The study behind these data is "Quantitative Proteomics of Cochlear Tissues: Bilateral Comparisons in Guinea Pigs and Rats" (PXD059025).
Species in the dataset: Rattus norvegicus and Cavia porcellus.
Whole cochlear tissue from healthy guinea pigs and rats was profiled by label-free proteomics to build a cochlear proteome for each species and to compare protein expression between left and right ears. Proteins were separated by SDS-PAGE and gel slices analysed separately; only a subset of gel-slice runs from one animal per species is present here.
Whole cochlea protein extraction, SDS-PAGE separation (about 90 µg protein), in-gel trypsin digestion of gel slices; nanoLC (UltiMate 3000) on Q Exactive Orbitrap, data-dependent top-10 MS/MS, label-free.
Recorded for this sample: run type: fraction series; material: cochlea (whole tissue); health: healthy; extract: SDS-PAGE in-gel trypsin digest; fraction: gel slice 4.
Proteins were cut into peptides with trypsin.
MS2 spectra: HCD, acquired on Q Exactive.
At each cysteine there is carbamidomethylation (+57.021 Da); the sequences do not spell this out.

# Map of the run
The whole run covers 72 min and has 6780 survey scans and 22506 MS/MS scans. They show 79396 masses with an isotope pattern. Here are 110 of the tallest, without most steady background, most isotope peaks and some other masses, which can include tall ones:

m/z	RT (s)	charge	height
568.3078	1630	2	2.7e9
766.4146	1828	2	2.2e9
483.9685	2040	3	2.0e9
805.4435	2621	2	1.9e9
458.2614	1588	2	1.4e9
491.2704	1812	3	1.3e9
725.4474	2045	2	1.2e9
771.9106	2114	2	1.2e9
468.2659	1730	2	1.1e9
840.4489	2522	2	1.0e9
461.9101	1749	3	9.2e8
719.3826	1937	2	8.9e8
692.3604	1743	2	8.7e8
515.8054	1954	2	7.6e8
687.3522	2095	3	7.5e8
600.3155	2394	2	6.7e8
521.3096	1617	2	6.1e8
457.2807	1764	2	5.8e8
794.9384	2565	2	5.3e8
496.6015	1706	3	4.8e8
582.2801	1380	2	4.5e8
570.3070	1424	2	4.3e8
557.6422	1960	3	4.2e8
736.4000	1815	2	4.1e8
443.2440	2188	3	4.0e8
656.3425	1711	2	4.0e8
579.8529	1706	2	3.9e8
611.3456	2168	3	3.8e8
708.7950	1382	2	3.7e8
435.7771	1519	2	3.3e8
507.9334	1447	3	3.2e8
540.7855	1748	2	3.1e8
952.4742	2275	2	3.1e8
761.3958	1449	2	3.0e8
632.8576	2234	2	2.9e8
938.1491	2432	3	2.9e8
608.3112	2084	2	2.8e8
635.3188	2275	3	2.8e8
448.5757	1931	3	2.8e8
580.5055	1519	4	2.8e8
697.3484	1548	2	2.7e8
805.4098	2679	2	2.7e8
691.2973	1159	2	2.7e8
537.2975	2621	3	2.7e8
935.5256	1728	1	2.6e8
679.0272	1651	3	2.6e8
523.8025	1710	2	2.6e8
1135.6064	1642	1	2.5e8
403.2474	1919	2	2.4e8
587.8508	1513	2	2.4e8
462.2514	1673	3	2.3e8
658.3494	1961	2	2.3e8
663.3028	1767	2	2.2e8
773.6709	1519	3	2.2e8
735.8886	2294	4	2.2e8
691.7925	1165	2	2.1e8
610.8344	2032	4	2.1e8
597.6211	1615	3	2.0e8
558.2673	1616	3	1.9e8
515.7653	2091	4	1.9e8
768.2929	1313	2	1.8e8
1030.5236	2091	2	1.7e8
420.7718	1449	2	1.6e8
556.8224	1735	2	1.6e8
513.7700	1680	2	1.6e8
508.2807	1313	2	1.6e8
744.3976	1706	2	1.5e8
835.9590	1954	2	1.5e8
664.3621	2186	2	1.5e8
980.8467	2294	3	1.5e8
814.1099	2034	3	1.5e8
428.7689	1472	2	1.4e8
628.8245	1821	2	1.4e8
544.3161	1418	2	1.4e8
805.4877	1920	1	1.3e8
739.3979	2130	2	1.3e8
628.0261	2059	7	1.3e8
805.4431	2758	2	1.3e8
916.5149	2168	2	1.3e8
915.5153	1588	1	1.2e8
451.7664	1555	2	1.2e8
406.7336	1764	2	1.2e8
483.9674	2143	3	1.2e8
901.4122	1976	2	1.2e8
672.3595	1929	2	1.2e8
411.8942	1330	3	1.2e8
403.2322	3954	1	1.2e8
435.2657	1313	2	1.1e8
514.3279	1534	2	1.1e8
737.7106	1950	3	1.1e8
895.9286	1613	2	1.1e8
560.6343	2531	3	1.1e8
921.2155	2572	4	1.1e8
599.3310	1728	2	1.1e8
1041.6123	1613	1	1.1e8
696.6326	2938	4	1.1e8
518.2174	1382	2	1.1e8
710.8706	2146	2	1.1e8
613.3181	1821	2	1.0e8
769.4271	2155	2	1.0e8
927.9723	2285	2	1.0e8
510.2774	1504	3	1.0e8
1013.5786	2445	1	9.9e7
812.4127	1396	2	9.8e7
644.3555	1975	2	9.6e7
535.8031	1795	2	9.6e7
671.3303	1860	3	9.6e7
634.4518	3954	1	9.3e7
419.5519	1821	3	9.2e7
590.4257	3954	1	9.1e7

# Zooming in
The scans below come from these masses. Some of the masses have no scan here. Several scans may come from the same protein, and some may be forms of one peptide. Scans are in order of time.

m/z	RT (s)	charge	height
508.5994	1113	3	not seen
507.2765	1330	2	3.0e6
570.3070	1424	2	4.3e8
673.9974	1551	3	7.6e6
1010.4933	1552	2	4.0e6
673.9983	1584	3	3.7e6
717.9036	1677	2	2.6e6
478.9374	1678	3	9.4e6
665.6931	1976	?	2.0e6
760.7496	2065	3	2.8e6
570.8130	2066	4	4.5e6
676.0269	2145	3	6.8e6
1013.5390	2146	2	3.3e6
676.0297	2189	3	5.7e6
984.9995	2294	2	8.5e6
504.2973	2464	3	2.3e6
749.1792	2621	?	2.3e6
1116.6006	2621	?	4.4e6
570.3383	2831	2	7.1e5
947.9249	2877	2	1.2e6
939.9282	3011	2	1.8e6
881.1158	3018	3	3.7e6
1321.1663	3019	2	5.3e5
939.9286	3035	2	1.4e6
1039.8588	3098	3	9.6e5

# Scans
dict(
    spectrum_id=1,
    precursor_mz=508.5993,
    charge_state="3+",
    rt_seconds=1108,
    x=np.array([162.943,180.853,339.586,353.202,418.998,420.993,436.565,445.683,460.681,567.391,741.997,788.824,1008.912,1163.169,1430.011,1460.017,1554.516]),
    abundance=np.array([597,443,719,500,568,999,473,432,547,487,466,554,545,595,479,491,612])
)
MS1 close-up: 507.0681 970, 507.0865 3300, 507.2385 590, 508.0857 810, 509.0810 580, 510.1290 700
Assignment: not identified

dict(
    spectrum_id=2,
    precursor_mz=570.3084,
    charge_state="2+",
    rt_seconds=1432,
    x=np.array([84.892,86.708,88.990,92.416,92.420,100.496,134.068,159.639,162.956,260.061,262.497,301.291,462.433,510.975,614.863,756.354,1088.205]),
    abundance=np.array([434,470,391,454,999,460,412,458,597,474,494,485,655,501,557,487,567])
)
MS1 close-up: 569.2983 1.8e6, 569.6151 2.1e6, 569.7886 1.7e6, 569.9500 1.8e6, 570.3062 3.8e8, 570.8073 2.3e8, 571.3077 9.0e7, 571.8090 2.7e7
Assignment: RARPDSAPGGR (0.60)
Source protein: Ankyrin repeat and SOCS box protein 10 (ASB10, A0A286Y434), if the peptide is right
Interpreted peaks:
756.354,y8

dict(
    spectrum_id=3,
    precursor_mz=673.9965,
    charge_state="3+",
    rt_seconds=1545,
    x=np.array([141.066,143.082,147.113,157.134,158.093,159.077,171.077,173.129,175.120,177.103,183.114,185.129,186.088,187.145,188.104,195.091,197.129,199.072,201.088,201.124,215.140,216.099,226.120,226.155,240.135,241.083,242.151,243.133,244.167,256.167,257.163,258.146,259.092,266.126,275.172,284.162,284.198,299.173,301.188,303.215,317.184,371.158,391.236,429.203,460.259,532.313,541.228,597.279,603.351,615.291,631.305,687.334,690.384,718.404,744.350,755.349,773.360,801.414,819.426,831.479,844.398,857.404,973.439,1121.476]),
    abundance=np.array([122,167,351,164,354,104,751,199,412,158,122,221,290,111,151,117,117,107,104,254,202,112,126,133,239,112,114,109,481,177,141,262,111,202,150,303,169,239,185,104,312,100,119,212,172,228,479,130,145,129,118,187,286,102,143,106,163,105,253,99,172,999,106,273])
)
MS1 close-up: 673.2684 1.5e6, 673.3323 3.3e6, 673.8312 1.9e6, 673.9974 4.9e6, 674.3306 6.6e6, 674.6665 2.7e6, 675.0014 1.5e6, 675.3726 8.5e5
Assignment: GHAYSVTGAEEVESAGSLQK (0.99)
Source protein: Calpain-2 catalytic subunit (CAPN2, H0VWP6)
Interpreted peaks:
147.113,y1
195.091,b2
216.099,int(SAG)
257.163,y2-H2O
258.146,y2-NH3
266.126,b3
275.172,y2
429.203,int(AEEV)
532.313,y5
597.279,b6-H2O
603.351,y6
615.291,b6
690.384,y7
755.349,b8-H2O
773.360,b8
801.414,y8-H2O
819.426,y8
844.398,b9
973.439,b10

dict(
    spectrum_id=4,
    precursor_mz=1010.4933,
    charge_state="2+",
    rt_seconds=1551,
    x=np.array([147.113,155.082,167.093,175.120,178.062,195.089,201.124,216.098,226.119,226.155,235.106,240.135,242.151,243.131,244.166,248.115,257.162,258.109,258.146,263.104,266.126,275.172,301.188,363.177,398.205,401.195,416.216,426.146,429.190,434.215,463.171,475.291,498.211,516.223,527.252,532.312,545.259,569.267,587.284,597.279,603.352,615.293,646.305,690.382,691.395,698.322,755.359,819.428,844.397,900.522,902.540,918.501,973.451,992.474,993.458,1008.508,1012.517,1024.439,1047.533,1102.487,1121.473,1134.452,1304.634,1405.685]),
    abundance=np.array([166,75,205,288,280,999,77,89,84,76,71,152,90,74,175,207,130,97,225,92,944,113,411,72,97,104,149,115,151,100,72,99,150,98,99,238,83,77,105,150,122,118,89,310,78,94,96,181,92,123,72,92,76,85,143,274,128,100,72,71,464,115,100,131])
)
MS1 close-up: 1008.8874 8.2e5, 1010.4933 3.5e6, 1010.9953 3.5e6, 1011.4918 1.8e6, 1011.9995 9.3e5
Same neutral mass as scan 3, in a different charge state and at about the same time. The peaks in common include that scan's b9, b10, y1, y2, y5, y6, y7 and y8.
Assignment: GHAYSVTGAEEVESAGSLQK (0.99)
Source protein: Calpain-2 catalytic subunit (CAPN2, H0VWP6)
Interpreted peaks:
147.113,y1
167.093,a2
195.089,b2
201.124,int(VT)
216.098,int(SAG)
242.151,int(LQ)
248.115,b3-H2O
257.162,y2-H2O
258.109,int(GAE)
258.146,y2-NH3
266.126,b3
275.172,y2
401.195,a4
429.190,b4
475.291,y4
498.211,b5-H2O
516.223,b5
532.312,y5
597.279,b6-H2O
603.352,y6
615.293,b6
690.382,y7
698.322,b7-H2O
755.359,b8-H2O
819.428,y8
844.397,b9
918.501,y9
973.451,b10
1047.533,y10
1102.487,b11
1304.634,y13
1405.685,y14

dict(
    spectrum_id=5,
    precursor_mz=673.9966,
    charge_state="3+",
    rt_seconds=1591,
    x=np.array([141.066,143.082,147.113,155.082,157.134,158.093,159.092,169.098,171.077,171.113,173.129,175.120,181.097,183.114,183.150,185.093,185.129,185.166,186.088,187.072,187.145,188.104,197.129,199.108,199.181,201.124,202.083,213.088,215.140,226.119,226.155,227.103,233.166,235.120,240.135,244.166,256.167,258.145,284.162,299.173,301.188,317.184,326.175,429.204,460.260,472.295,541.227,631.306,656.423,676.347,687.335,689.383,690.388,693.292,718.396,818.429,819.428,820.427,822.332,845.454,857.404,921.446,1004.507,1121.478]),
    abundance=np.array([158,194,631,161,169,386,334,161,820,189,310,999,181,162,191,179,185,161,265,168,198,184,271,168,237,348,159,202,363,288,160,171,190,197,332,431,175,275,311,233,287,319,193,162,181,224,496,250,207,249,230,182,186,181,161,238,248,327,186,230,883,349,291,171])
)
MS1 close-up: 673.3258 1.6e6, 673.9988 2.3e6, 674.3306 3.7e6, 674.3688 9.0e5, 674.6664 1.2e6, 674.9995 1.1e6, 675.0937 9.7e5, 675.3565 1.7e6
Same precursor as scan 3. The peaks in common include scan 3's y1, y7 and y8.
Assignment: GHAYSVTGAEEVESAGSLQK (0.60)
Source protein: Calpain-2 catalytic subunit (CAPN2, H0VWP6), if the peptide is right
Interpreted peaks:
147.113,y1
258.145,y2-NH3
690.388,y7
819.428,y8

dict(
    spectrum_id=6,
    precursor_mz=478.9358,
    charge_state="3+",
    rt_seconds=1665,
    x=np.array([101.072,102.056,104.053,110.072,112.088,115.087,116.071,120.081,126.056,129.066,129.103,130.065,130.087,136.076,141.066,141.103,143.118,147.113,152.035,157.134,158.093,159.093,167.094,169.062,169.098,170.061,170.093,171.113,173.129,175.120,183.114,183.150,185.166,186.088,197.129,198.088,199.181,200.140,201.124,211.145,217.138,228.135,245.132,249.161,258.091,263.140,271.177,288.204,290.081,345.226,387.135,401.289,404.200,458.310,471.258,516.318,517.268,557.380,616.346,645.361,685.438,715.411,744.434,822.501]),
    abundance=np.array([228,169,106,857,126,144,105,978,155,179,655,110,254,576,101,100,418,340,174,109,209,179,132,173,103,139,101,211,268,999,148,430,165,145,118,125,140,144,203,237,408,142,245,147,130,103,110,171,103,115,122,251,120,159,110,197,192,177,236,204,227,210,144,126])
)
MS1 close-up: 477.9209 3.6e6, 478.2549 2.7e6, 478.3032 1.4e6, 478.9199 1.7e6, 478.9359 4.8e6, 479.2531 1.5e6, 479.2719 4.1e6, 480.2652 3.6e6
Assignment: LPCELHQVIVAR (0.99)
Source protein: Calpain-2 catalytic subunit (CAPN2, H0VWP6)
Interpreted peaks:
101.072,imm. Q
102.056,imm. E
110.072,imm. H
112.088,imm. R-NH3
158.093,y1-NH3
175.120,y1
183.150,a2
211.145,b2
345.226,y3
387.135,int(PCE)
458.310,y4
557.380,y5
685.438,y6
822.501,y7

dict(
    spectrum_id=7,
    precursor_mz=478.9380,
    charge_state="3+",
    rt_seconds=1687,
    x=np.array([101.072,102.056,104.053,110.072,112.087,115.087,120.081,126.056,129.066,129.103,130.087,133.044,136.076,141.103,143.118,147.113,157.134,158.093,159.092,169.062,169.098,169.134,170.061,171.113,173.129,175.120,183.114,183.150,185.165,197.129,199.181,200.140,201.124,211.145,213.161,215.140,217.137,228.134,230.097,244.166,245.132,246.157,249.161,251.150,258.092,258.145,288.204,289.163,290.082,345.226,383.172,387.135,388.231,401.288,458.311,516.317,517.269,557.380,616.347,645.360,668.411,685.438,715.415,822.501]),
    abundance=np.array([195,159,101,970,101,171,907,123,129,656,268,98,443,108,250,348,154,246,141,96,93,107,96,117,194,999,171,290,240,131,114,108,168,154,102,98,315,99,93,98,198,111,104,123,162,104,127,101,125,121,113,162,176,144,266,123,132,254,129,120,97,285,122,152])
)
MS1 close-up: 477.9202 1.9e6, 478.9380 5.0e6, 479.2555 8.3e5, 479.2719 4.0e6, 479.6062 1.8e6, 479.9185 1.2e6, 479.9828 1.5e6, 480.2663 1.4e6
Same precursor as scan 6 and at about the same time. The peaks in common include scan 6's b2, y1, y3, y4, y5, y6 and y7.
Assignment: LPCELHQVIVAR (0.99)
Source protein: Calpain-2 catalytic subunit (CAPN2, H0VWP6)
Interpreted peaks:
101.072,imm. Q
102.056,imm. E
110.072,imm. H
112.087,imm. R-NH3
133.044,imm. C(cam)
158.093,y1-NH3
175.120,y1
183.150,a2
211.145,b2
246.157,y2
345.226,y3
387.135,int(PCE)
458.311,y4
557.380,y5
668.411,y6-NH3
685.438,y6
822.501,y7

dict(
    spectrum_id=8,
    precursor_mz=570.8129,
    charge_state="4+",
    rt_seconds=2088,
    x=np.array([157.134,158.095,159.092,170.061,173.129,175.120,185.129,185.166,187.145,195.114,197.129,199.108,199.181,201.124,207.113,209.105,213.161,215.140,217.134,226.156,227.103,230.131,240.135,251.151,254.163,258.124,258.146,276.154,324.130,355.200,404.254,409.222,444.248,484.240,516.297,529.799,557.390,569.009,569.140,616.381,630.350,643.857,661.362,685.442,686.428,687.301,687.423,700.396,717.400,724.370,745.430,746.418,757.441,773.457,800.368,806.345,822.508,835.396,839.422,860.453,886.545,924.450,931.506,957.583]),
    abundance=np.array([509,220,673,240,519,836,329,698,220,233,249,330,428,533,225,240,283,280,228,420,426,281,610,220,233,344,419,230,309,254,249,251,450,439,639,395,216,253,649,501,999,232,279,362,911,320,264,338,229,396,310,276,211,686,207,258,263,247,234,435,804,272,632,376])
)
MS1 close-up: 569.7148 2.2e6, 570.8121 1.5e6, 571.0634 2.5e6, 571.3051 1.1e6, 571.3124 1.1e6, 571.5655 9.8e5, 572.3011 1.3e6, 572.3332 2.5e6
Against scan 7, the neutral mass is about 845.43 Da heavier. Recurring here: that scan's y1, y5, y6 and y7.
Assignment: ALEEAGFKLPCELHQVIVAR (0.90)
Source protein: Calpain-2 catalytic subunit (CAPN2, H0VWP6)
Interpreted peaks:
157.134,a2
158.095,y1-NH3
175.120,y1
185.129,b2
557.390,y5
661.362,y11++
685.442,y6
822.508,y7

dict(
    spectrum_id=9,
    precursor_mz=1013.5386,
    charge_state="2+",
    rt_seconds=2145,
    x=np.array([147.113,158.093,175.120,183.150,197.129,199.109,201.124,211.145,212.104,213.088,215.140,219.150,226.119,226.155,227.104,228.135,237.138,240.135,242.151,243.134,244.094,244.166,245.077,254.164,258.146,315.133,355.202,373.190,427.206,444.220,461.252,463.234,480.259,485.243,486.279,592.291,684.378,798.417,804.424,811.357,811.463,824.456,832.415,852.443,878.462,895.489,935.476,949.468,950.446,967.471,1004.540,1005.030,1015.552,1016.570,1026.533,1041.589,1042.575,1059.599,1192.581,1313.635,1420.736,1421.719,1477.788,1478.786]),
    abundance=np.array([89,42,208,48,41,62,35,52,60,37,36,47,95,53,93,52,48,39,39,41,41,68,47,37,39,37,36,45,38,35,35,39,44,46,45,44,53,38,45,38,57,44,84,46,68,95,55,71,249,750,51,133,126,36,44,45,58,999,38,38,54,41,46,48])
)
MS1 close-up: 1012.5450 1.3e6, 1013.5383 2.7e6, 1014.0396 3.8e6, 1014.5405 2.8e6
Assignment: RPPEICVDPQFIIGGATR (0.90)
Source protein: Calpain-2 catalytic subunit (CAPN2, H0VWP6)
Interpreted peaks:
158.093,y1-NH3
175.120,y1
199.109,int(PE-CO)
213.088,int(DP)
215.140,int(EI-CO)
226.119,int(PQ)
227.104,int(PE)
228.135,int(IGG)
237.138,b2-NH3
243.134,int(EI)
254.164,b2
373.190,int(ICV)
444.220,y5-NH3
461.252,y5
463.234,b4-NH3
480.259,b4
852.443,b7
935.476,y17++
949.468,b8-H2O
950.446,b8-NH3
967.471,b8
1005.030,p-NH3++
1041.589,y10-H2O
1042.575,y10-NH3
1059.599,y10
1192.581,b10

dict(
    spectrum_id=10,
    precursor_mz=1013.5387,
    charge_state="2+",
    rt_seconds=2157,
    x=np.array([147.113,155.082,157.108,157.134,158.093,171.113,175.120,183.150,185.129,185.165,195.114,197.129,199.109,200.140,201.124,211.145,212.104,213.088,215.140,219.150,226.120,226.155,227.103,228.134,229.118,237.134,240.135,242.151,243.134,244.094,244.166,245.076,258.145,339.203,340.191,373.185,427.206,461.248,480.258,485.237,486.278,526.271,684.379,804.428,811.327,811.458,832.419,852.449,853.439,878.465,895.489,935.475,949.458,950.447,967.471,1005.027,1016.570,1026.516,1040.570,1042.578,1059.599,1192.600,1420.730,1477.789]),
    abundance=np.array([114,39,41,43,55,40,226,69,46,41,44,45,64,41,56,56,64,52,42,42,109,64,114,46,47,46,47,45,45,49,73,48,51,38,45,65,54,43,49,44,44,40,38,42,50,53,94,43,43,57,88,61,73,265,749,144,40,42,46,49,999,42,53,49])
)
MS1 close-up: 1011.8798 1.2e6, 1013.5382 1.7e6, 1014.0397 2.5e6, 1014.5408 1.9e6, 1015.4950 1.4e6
Same precursor as scan 9 and at about the same time. Recurring here: that scan's b4, b7, b8, y1, y5 and y10.
Assignment: RPPEICVDPQFIIGGATR (0.90)
Source protein: Calpain-2 catalytic subunit (CAPN2, H0VWP6)
Interpreted peaks:
157.108,y1-H2O
158.093,y1-NH3
171.113,int(IG)
175.120,y1
195.114,int(PP)
199.109,int(PE-CO)
213.088,int(DP)
215.140,int(EI-CO)
226.120,int(PQ)
227.103,int(PE)
228.134,int(IGG)
237.134,b2-NH3
243.134,int(EI)
340.191,int(PEI)
461.248,y5
480.258,b4
852.449,b7
949.458,b8-H2O
950.447,b8-NH3
967.471,b8
1005.027,p-NH3++
1042.578,y10-NH3
1059.599,y10

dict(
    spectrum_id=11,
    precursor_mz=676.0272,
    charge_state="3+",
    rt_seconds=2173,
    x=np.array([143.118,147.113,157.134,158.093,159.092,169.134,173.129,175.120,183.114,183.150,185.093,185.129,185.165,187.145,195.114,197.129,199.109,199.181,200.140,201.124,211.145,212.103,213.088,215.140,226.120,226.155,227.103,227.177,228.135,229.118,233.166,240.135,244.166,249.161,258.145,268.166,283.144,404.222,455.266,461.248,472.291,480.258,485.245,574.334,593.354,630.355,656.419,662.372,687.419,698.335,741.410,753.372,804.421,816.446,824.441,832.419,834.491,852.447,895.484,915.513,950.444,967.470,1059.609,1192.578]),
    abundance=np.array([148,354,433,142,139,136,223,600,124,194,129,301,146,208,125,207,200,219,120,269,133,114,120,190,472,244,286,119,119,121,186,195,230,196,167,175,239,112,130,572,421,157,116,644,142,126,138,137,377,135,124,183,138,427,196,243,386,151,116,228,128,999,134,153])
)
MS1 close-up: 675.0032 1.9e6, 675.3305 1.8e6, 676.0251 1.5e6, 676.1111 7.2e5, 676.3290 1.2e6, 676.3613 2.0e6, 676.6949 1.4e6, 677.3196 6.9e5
Same neutral mass as scan 9, at another charge and at about the same time. Recurring here: that scan's b4, b7, b8, b10, y1, y5 and y10.
Assignment: RPPEICVDPQFIIGGATR (0.99)
Source protein: Calpain-2 catalytic subunit (CAPN2, H0VWP6)
Interpreted peaks:
158.093,y1-NH3
175.120,y1
228.135,int(IGG)
404.222,y4
461.248,y5
480.258,b4
574.334,y6
687.419,y7
753.372,b6
834.491,y8
852.447,b7
950.444,b8-NH3
967.470,b8
1059.609,y10
1192.578,b10

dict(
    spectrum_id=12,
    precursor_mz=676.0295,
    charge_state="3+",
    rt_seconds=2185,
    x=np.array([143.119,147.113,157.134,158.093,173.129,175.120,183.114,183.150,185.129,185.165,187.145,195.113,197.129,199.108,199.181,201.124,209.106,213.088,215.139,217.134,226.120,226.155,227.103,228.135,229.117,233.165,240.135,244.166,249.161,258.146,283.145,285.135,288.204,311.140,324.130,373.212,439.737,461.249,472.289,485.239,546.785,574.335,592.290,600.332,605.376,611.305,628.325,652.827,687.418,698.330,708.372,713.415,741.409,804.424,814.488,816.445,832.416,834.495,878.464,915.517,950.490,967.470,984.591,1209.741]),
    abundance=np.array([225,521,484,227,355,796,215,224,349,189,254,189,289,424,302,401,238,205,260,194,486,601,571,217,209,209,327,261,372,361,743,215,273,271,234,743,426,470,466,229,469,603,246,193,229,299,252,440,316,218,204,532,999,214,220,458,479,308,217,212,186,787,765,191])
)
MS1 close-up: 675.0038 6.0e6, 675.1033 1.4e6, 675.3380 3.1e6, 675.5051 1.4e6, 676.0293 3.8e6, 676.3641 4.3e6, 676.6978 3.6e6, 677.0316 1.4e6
Same neutral mass as scan 10, in a different charge state and at about the same time. The peaks in common include that scan's b8, y1 and y5.
Assignment: RPPEICVDPQFIIGGATR (0.90)
Source protein: Calpain-2 catalytic subunit (CAPN2, H0VWP6)
Interpreted peaks:
158.093,y1-NH3
175.120,y1
461.249,y5
574.335,y6
687.418,y7
834.495,y8
967.470,b8

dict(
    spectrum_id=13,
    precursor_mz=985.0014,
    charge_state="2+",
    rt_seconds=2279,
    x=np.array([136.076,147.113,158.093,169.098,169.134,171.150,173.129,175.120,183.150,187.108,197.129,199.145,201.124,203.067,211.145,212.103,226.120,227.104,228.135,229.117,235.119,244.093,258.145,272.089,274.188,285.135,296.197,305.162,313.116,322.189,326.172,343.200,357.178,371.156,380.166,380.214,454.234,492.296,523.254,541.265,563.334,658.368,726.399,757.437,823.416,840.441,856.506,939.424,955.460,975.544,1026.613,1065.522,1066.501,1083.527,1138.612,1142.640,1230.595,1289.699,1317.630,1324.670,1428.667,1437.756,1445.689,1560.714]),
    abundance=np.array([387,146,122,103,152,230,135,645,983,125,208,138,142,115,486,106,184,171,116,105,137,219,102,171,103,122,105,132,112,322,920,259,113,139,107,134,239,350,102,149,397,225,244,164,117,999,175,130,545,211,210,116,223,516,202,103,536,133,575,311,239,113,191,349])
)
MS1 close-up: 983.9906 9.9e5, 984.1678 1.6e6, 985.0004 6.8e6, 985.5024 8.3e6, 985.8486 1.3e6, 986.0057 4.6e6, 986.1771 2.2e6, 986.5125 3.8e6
Assignment: VVPLDQSFQDNYAGIFR (0.99)
Source protein: Calpain-2 catalytic subunit (CAPN2, H0VWP6)
Interpreted peaks:
136.076,imm. Y
158.093,y1-NH3
169.134,int(VP-CO)
171.150,a2
175.120,y1
183.150,int(PL-CO)
197.129,int(VP)
199.145,b2
201.124,int(LD-CO)
211.145,int(PL)
229.117,int(LD)
244.093,int(DQ)
296.197,b3
305.162,y2-NH3
322.189,y2
326.172,int(PLD)
357.178,int(LDQ)
454.234,int(PLDQ)
492.296,y4
541.265,int(PLDQS)
563.334,y5
726.399,y6
823.416,y7-NH3
840.441,y7
955.460,y8
1065.522,y9-H2O
1066.501,y9-NH3
1083.527,y9
1230.595,y10
1317.630,y11
1428.667,y12-NH3
1445.689,y12
1560.714,y13

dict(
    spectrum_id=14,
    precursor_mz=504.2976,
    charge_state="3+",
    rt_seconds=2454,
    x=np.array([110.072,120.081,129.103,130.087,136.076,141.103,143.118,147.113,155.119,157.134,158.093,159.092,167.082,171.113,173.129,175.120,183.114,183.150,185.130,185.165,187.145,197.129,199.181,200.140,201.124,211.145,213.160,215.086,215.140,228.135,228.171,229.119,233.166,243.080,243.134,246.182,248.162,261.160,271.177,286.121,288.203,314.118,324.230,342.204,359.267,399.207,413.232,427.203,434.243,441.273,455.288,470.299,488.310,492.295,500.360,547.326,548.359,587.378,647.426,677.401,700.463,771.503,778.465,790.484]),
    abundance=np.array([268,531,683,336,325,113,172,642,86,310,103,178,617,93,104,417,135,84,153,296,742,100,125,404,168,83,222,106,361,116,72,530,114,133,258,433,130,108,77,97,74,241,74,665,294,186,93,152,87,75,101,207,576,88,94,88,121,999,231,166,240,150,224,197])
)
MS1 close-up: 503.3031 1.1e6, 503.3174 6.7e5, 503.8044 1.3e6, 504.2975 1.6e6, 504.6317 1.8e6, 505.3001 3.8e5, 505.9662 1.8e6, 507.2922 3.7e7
Assignment: LGLKEFYILWTK (0.80)
Source protein: Calpain-2 catalytic subunit (CAPN2, H0VWP6), if the peptide is right
Interpreted peaks:
120.081,imm. F
129.103,y1-H2O
130.087,y1-NH3
136.076,imm. Y
143.118,a2
147.113,y1
159.092,imm. W
171.113,b2
248.162,y2
434.243,y3
547.326,y4

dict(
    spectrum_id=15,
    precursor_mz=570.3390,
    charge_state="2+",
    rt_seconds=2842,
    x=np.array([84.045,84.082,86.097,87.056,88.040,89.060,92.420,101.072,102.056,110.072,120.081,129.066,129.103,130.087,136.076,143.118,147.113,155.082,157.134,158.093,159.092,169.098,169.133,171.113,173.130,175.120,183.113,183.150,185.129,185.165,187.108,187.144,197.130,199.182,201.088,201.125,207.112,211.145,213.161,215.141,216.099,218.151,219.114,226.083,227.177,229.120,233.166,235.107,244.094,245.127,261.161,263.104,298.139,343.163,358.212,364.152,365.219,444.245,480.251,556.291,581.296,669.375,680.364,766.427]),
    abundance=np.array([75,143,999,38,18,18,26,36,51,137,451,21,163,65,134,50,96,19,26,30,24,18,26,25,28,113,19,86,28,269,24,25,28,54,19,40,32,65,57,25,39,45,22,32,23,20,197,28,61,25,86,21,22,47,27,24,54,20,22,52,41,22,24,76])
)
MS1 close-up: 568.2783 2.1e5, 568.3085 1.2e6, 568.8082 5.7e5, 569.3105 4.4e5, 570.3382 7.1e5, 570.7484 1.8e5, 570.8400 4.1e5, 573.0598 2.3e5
Assignment: FLLPLFFSR (0.99)
Source protein: Anion exchange protein (SLC4A1, H0VZP5)
Interpreted peaks:
86.097,imm. L/I
120.081,imm. F
158.093,y1-NH3
175.120,y1
183.150,int(LP-CO)
199.182,int(LL-CO)
207.112,int(FS-CO)
211.145,int(LP)
227.177,int(LL)
233.166,a2
235.107,int(FS)
245.127,y2-NH3
261.161,b2
358.212,int(PLF)
556.291,y4
669.375,y5
766.427,y6

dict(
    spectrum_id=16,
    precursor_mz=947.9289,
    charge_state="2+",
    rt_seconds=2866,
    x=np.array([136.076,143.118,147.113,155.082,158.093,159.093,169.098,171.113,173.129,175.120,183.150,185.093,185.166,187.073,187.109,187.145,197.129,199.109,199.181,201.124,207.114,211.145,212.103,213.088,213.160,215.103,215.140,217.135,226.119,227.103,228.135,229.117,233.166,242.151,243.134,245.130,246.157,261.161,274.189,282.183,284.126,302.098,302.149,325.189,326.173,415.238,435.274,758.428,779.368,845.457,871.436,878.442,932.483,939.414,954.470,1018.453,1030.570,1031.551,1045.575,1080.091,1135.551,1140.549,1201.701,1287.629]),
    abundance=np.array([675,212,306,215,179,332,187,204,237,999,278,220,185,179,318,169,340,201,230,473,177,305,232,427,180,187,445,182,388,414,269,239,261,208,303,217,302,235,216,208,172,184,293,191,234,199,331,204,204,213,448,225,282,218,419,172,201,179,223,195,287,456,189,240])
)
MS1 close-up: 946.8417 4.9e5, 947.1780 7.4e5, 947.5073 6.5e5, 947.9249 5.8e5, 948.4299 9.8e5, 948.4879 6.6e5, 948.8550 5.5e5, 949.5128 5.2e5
Assignment: LEDGEFWM[Oxidation]SFSDFLR (0.90)
Source protein: Calpain-2 catalytic subunit (CAPN2, H0VWP6)
Interpreted peaks:
158.093,y1-NH3
159.093,imm. W
175.120,y1
215.140,a2
243.134,b2
435.274,y3
871.436,y7
939.414,p-NH3++
954.470,y8-CH4SO
1140.549,y9-CH4SO
1287.629,y10-CH4SO

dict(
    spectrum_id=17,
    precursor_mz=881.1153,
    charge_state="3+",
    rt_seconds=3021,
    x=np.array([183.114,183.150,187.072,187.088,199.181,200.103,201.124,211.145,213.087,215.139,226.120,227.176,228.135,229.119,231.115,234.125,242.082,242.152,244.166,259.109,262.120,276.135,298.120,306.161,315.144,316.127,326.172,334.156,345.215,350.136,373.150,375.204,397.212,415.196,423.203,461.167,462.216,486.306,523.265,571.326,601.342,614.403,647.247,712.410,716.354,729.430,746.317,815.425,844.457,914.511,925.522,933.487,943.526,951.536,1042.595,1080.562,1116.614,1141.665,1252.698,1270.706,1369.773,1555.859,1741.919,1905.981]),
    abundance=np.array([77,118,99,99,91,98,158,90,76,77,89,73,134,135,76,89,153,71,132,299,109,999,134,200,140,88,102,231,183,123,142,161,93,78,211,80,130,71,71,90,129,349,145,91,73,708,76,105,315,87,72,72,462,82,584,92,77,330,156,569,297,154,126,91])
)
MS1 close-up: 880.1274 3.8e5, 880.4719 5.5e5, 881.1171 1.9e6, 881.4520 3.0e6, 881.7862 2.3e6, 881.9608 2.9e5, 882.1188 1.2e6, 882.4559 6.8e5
Assignment: FQFWQYGEWVEVVVDDRLPTK (0.99)
Source protein: Calpain-2 catalytic subunit (CAPN2, H0VWP6)
Interpreted peaks:
183.150,int(LP-CO)
187.072,int(GE)
201.124,int(VE-CO)
211.145,int(LP)
229.119,int(VE)
259.109,b2-NH3
276.135,b2
306.161,int(FW-CO)
315.144,int(WQ)
334.156,int(FW)
345.215,y3
350.136,int(YGE)
373.150,int(GEW)
415.196,int(EWV)
423.203,b3
462.216,int(QFW)
614.403,y5
729.430,y6
844.457,y7
925.522,y8-H2O
943.526,y8
1042.595,y9
1141.665,y10
1252.698,y11-H2O
1270.706,y11
1369.773,y12
1555.859,y13
1741.919,y15

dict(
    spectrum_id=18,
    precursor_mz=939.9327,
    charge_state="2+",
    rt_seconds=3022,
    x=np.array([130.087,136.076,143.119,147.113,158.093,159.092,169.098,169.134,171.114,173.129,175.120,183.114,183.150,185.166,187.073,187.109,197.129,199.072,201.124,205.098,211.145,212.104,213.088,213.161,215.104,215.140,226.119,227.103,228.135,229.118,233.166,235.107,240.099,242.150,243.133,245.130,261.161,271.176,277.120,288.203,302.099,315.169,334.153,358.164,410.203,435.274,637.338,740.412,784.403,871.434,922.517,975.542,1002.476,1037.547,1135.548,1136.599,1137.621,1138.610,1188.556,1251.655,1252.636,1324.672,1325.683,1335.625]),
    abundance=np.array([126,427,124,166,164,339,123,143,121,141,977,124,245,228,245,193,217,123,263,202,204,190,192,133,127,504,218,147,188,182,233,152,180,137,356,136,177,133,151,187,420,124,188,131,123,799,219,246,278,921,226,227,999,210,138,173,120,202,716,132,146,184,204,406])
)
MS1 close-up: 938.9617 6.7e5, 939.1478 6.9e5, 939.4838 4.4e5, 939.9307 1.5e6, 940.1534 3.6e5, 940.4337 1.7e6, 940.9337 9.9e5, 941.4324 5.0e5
Relative to scan 16, this peptide measures about 15.99 Da lighter. Recurring here: that scan's b2, y1, y3 and y7.
Assignment: LEDGEFWMSFSDFLR (0.99)
Source protein: Calpain-2 catalytic subunit (CAPN2, H0VWP6)
Interpreted peaks:
158.093,y1-NH3
159.092,imm. W
175.120,y1
187.073,int(GE)
215.140,a2
233.166,int(FL-CO)
235.107,int(SF)
243.133,b2
261.161,int(FL)
271.176,y2-NH3
277.120,int(EF)
288.203,y2
302.099,int(EDG)
358.164,b3
435.274,y3
637.338,y5
784.403,y6
871.434,y7
1002.476,y8
1188.556,y9
1335.625,y10

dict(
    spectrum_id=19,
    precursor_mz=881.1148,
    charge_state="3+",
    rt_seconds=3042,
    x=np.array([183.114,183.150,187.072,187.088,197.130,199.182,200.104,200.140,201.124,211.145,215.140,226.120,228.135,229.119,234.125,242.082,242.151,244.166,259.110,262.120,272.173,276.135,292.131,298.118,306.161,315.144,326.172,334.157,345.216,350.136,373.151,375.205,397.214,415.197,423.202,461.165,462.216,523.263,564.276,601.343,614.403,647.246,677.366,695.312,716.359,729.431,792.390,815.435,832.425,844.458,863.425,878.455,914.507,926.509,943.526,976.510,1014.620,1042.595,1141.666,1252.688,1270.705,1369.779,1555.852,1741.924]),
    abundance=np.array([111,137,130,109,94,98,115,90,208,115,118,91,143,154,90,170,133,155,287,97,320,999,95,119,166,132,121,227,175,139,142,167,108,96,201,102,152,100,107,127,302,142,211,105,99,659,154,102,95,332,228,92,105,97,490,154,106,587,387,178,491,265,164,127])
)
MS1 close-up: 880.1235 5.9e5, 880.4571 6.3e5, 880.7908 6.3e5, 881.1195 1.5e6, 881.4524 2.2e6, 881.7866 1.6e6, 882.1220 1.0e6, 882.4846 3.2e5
Same precursor as scan 17 and at about the same time. Shared peaks include scan 17's y7, y8, y9, y10, y11, y12, y13 and y15.
Assignment: FQFWQYGEWVEVVVDDRLPTK (0.99)
Source protein: Calpain-2 catalytic subunit (CAPN2, H0VWP6)
Interpreted peaks:
183.150,int(LP-CO)
187.072,int(GE)
201.124,int(VE-CO)
211.145,int(LP)
229.119,int(VE)
259.110,b2-NH3
276.135,b2
292.131,int(QY)
306.161,int(FW-CO)
334.157,int(FW)
345.216,y3
350.136,int(YGE)
373.151,int(GEW)
423.202,b3
462.216,int(QFW)
614.403,y5
729.431,y6
844.458,y7
926.509,y8-NH3
943.526,y8
1042.595,y9
1141.666,y10
1252.688,y11-H2O
1270.705,y11
1369.779,y12
1555.852,y13
1741.924,y15

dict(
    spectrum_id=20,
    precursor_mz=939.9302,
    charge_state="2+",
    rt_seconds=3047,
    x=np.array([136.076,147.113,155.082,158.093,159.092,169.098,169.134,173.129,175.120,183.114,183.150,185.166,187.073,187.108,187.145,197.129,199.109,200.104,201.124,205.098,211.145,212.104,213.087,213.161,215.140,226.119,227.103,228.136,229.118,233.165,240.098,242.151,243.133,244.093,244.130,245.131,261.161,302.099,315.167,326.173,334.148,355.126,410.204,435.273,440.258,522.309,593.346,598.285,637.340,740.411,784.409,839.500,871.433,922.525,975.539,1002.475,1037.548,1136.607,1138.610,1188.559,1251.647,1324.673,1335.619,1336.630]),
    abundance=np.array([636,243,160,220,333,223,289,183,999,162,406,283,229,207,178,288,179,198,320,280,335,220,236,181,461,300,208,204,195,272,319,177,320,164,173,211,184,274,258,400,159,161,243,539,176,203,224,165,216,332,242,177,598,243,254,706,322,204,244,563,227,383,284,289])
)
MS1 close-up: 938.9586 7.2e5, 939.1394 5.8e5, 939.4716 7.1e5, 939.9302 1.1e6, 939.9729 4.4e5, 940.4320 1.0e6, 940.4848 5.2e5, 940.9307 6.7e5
Same precursor as scan 18 and at about the same time. Recurring here: scan 18's y1, y3, y5, y6, y7, y8, y9 and y10.
Assignment: LEDGEFWMSFSDFLR (0.99)
Source protein: Calpain-2 catalytic subunit (CAPN2, H0VWP6)
Interpreted peaks:
158.093,y1-NH3
159.092,imm. W
175.120,y1
215.140,a2
243.133,b2
302.099,int(EDG)
435.273,y3
637.340,y5
784.409,y6
871.433,y7
1002.475,y8
1188.559,y9
1335.619,y10
1336.630,y10 13C

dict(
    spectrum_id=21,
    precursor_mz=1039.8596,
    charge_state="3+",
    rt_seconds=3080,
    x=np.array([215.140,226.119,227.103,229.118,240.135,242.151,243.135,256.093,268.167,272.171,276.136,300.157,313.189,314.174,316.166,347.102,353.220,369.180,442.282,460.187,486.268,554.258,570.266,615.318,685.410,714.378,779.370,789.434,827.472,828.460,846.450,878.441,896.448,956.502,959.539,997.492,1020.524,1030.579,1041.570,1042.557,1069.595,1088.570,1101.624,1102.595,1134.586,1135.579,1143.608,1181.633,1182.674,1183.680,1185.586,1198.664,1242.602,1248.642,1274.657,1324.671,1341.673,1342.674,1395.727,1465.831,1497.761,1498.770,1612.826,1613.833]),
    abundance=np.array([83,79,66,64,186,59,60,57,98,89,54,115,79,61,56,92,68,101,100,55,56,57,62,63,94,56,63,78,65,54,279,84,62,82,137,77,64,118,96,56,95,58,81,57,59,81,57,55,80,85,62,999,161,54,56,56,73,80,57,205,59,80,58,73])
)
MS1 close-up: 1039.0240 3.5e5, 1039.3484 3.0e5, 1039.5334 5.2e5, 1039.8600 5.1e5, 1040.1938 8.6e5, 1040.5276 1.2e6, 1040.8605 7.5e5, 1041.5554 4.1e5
Assignment: DACLAEGSLFQDPTFPAVPAALGFAELGPR (0.90)
Source protein: Calpain-2 catalytic subunit (CAPN2, H0VWP6)
Interpreted peaks:
240.135,int(PAA)
242.151,int(ALG)
268.167,int(PAV)
272.171,y2
276.136,int(GFA)
300.157,int(ELG)
313.189,int(AALG)
314.174,int(LAE)
316.166,int(FPA)
347.102,b3
353.220,int(PAAL)
442.282,y4
460.187,b4
789.434,y7
846.450,y8
959.539,y9
1030.579,y10
1101.624,y11
1181.633,y12-NH3
1198.664,y12
1465.831,y15

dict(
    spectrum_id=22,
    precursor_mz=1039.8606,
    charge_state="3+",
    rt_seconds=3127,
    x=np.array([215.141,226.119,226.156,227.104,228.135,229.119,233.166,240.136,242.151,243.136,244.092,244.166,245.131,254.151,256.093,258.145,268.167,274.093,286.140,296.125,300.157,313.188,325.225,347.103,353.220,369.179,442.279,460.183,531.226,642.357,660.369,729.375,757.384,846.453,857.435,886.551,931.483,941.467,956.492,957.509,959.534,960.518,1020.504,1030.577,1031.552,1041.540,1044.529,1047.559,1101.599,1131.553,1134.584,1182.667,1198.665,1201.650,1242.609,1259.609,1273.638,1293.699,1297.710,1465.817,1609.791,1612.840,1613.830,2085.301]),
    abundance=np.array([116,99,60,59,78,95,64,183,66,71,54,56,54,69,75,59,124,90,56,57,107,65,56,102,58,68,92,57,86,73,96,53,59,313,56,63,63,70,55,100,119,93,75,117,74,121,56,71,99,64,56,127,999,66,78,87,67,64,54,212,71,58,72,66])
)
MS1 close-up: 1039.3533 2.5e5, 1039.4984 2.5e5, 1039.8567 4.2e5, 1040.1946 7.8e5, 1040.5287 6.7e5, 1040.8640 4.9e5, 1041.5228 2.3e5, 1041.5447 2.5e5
Same precursor as scan 21. Recurring here: that scan's b4, y4, y8, y9, y10, y11, y12 and y15.
Assignment: DACLAEGSLFQDPTFPAVPAALGFAELGPR (0.90)
Source protein: Calpain-2 catalytic subunit (CAPN2, H0VWP6)
Interpreted peaks:
240.136,int(PAA)
242.151,int(ALG)
258.145,int(GSL)
268.167,int(PAV)
300.157,int(ELG)
313.188,int(AALG)
347.103,b3
353.220,int(PAAL)
442.279,y4
460.183,b4
531.226,b5
642.357,y6
846.453,y8
959.534,y9
1030.577,y10
1101.599,y11
1198.665,y12
1297.710,y13
1465.817,y15

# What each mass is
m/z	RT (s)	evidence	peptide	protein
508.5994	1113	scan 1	unknown	-
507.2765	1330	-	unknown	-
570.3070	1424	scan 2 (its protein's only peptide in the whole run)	RARPDSAPGGR (uncertain)	ASB10, if the peptide is right (rests on one peptide)
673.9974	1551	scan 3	GHAYSVTGAEEVESAGSLQK	CAPN2
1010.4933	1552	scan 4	GHAYSVTGAEEVESAGSLQK	CAPN2
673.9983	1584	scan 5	GHAYSVTGAEEVESAGSLQK (uncertain)	CAPN2, if the peptide is right
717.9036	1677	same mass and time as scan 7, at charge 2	LPCELHQVIVAR	CAPN2
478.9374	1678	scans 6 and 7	LPCELHQVIVAR	CAPN2
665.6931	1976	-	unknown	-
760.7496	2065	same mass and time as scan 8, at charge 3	ALEEAGFKLPCELHQVIVAR	CAPN2
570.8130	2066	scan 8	ALEEAGFKLPCELHQVIVAR	CAPN2
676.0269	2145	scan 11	RPPEICVDPQFIIGGATR	CAPN2
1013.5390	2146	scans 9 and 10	RPPEICVDPQFIIGGATR	CAPN2
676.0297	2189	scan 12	RPPEICVDPQFIIGGATR	CAPN2
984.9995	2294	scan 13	VVPLDQSFQDNYAGIFR	CAPN2
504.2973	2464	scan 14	LGLKEFYILWTK (uncertain)	CAPN2, if the peptide is right
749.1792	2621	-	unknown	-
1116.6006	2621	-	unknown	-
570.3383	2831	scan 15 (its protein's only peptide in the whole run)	FLLPLFFSR	SLC4A1 (rests on one peptide)
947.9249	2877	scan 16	LEDGEFWM[Oxidation]SFSDFLR	CAPN2
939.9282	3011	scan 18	LEDGEFWMSFSDFLR	CAPN2
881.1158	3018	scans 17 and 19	FQFWQYGEWVEVVVDDRLPTK	CAPN2
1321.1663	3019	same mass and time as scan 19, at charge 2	FQFWQYGEWVEVVVDDRLPTK	CAPN2
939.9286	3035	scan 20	LEDGEFWMSFSDFLR	CAPN2
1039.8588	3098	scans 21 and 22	DACLAEGSLFQDPTFPAVPAALGFAELGPR	CAPN2

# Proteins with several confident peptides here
- Scans 3, 4, 6, 7, 8, 9, 10, 11, 12, 13, 16, 17, 18, 19, 20, 21 and 22: 8 peptides of Calpain-2 catalytic subunit (CAPN2, H0VWP6). These scans cover residues 37-66, 77-94, 124-161, 261-280, 319-333 and 630-649 of its 700 residues. Scans 5 and 14 may belong here too.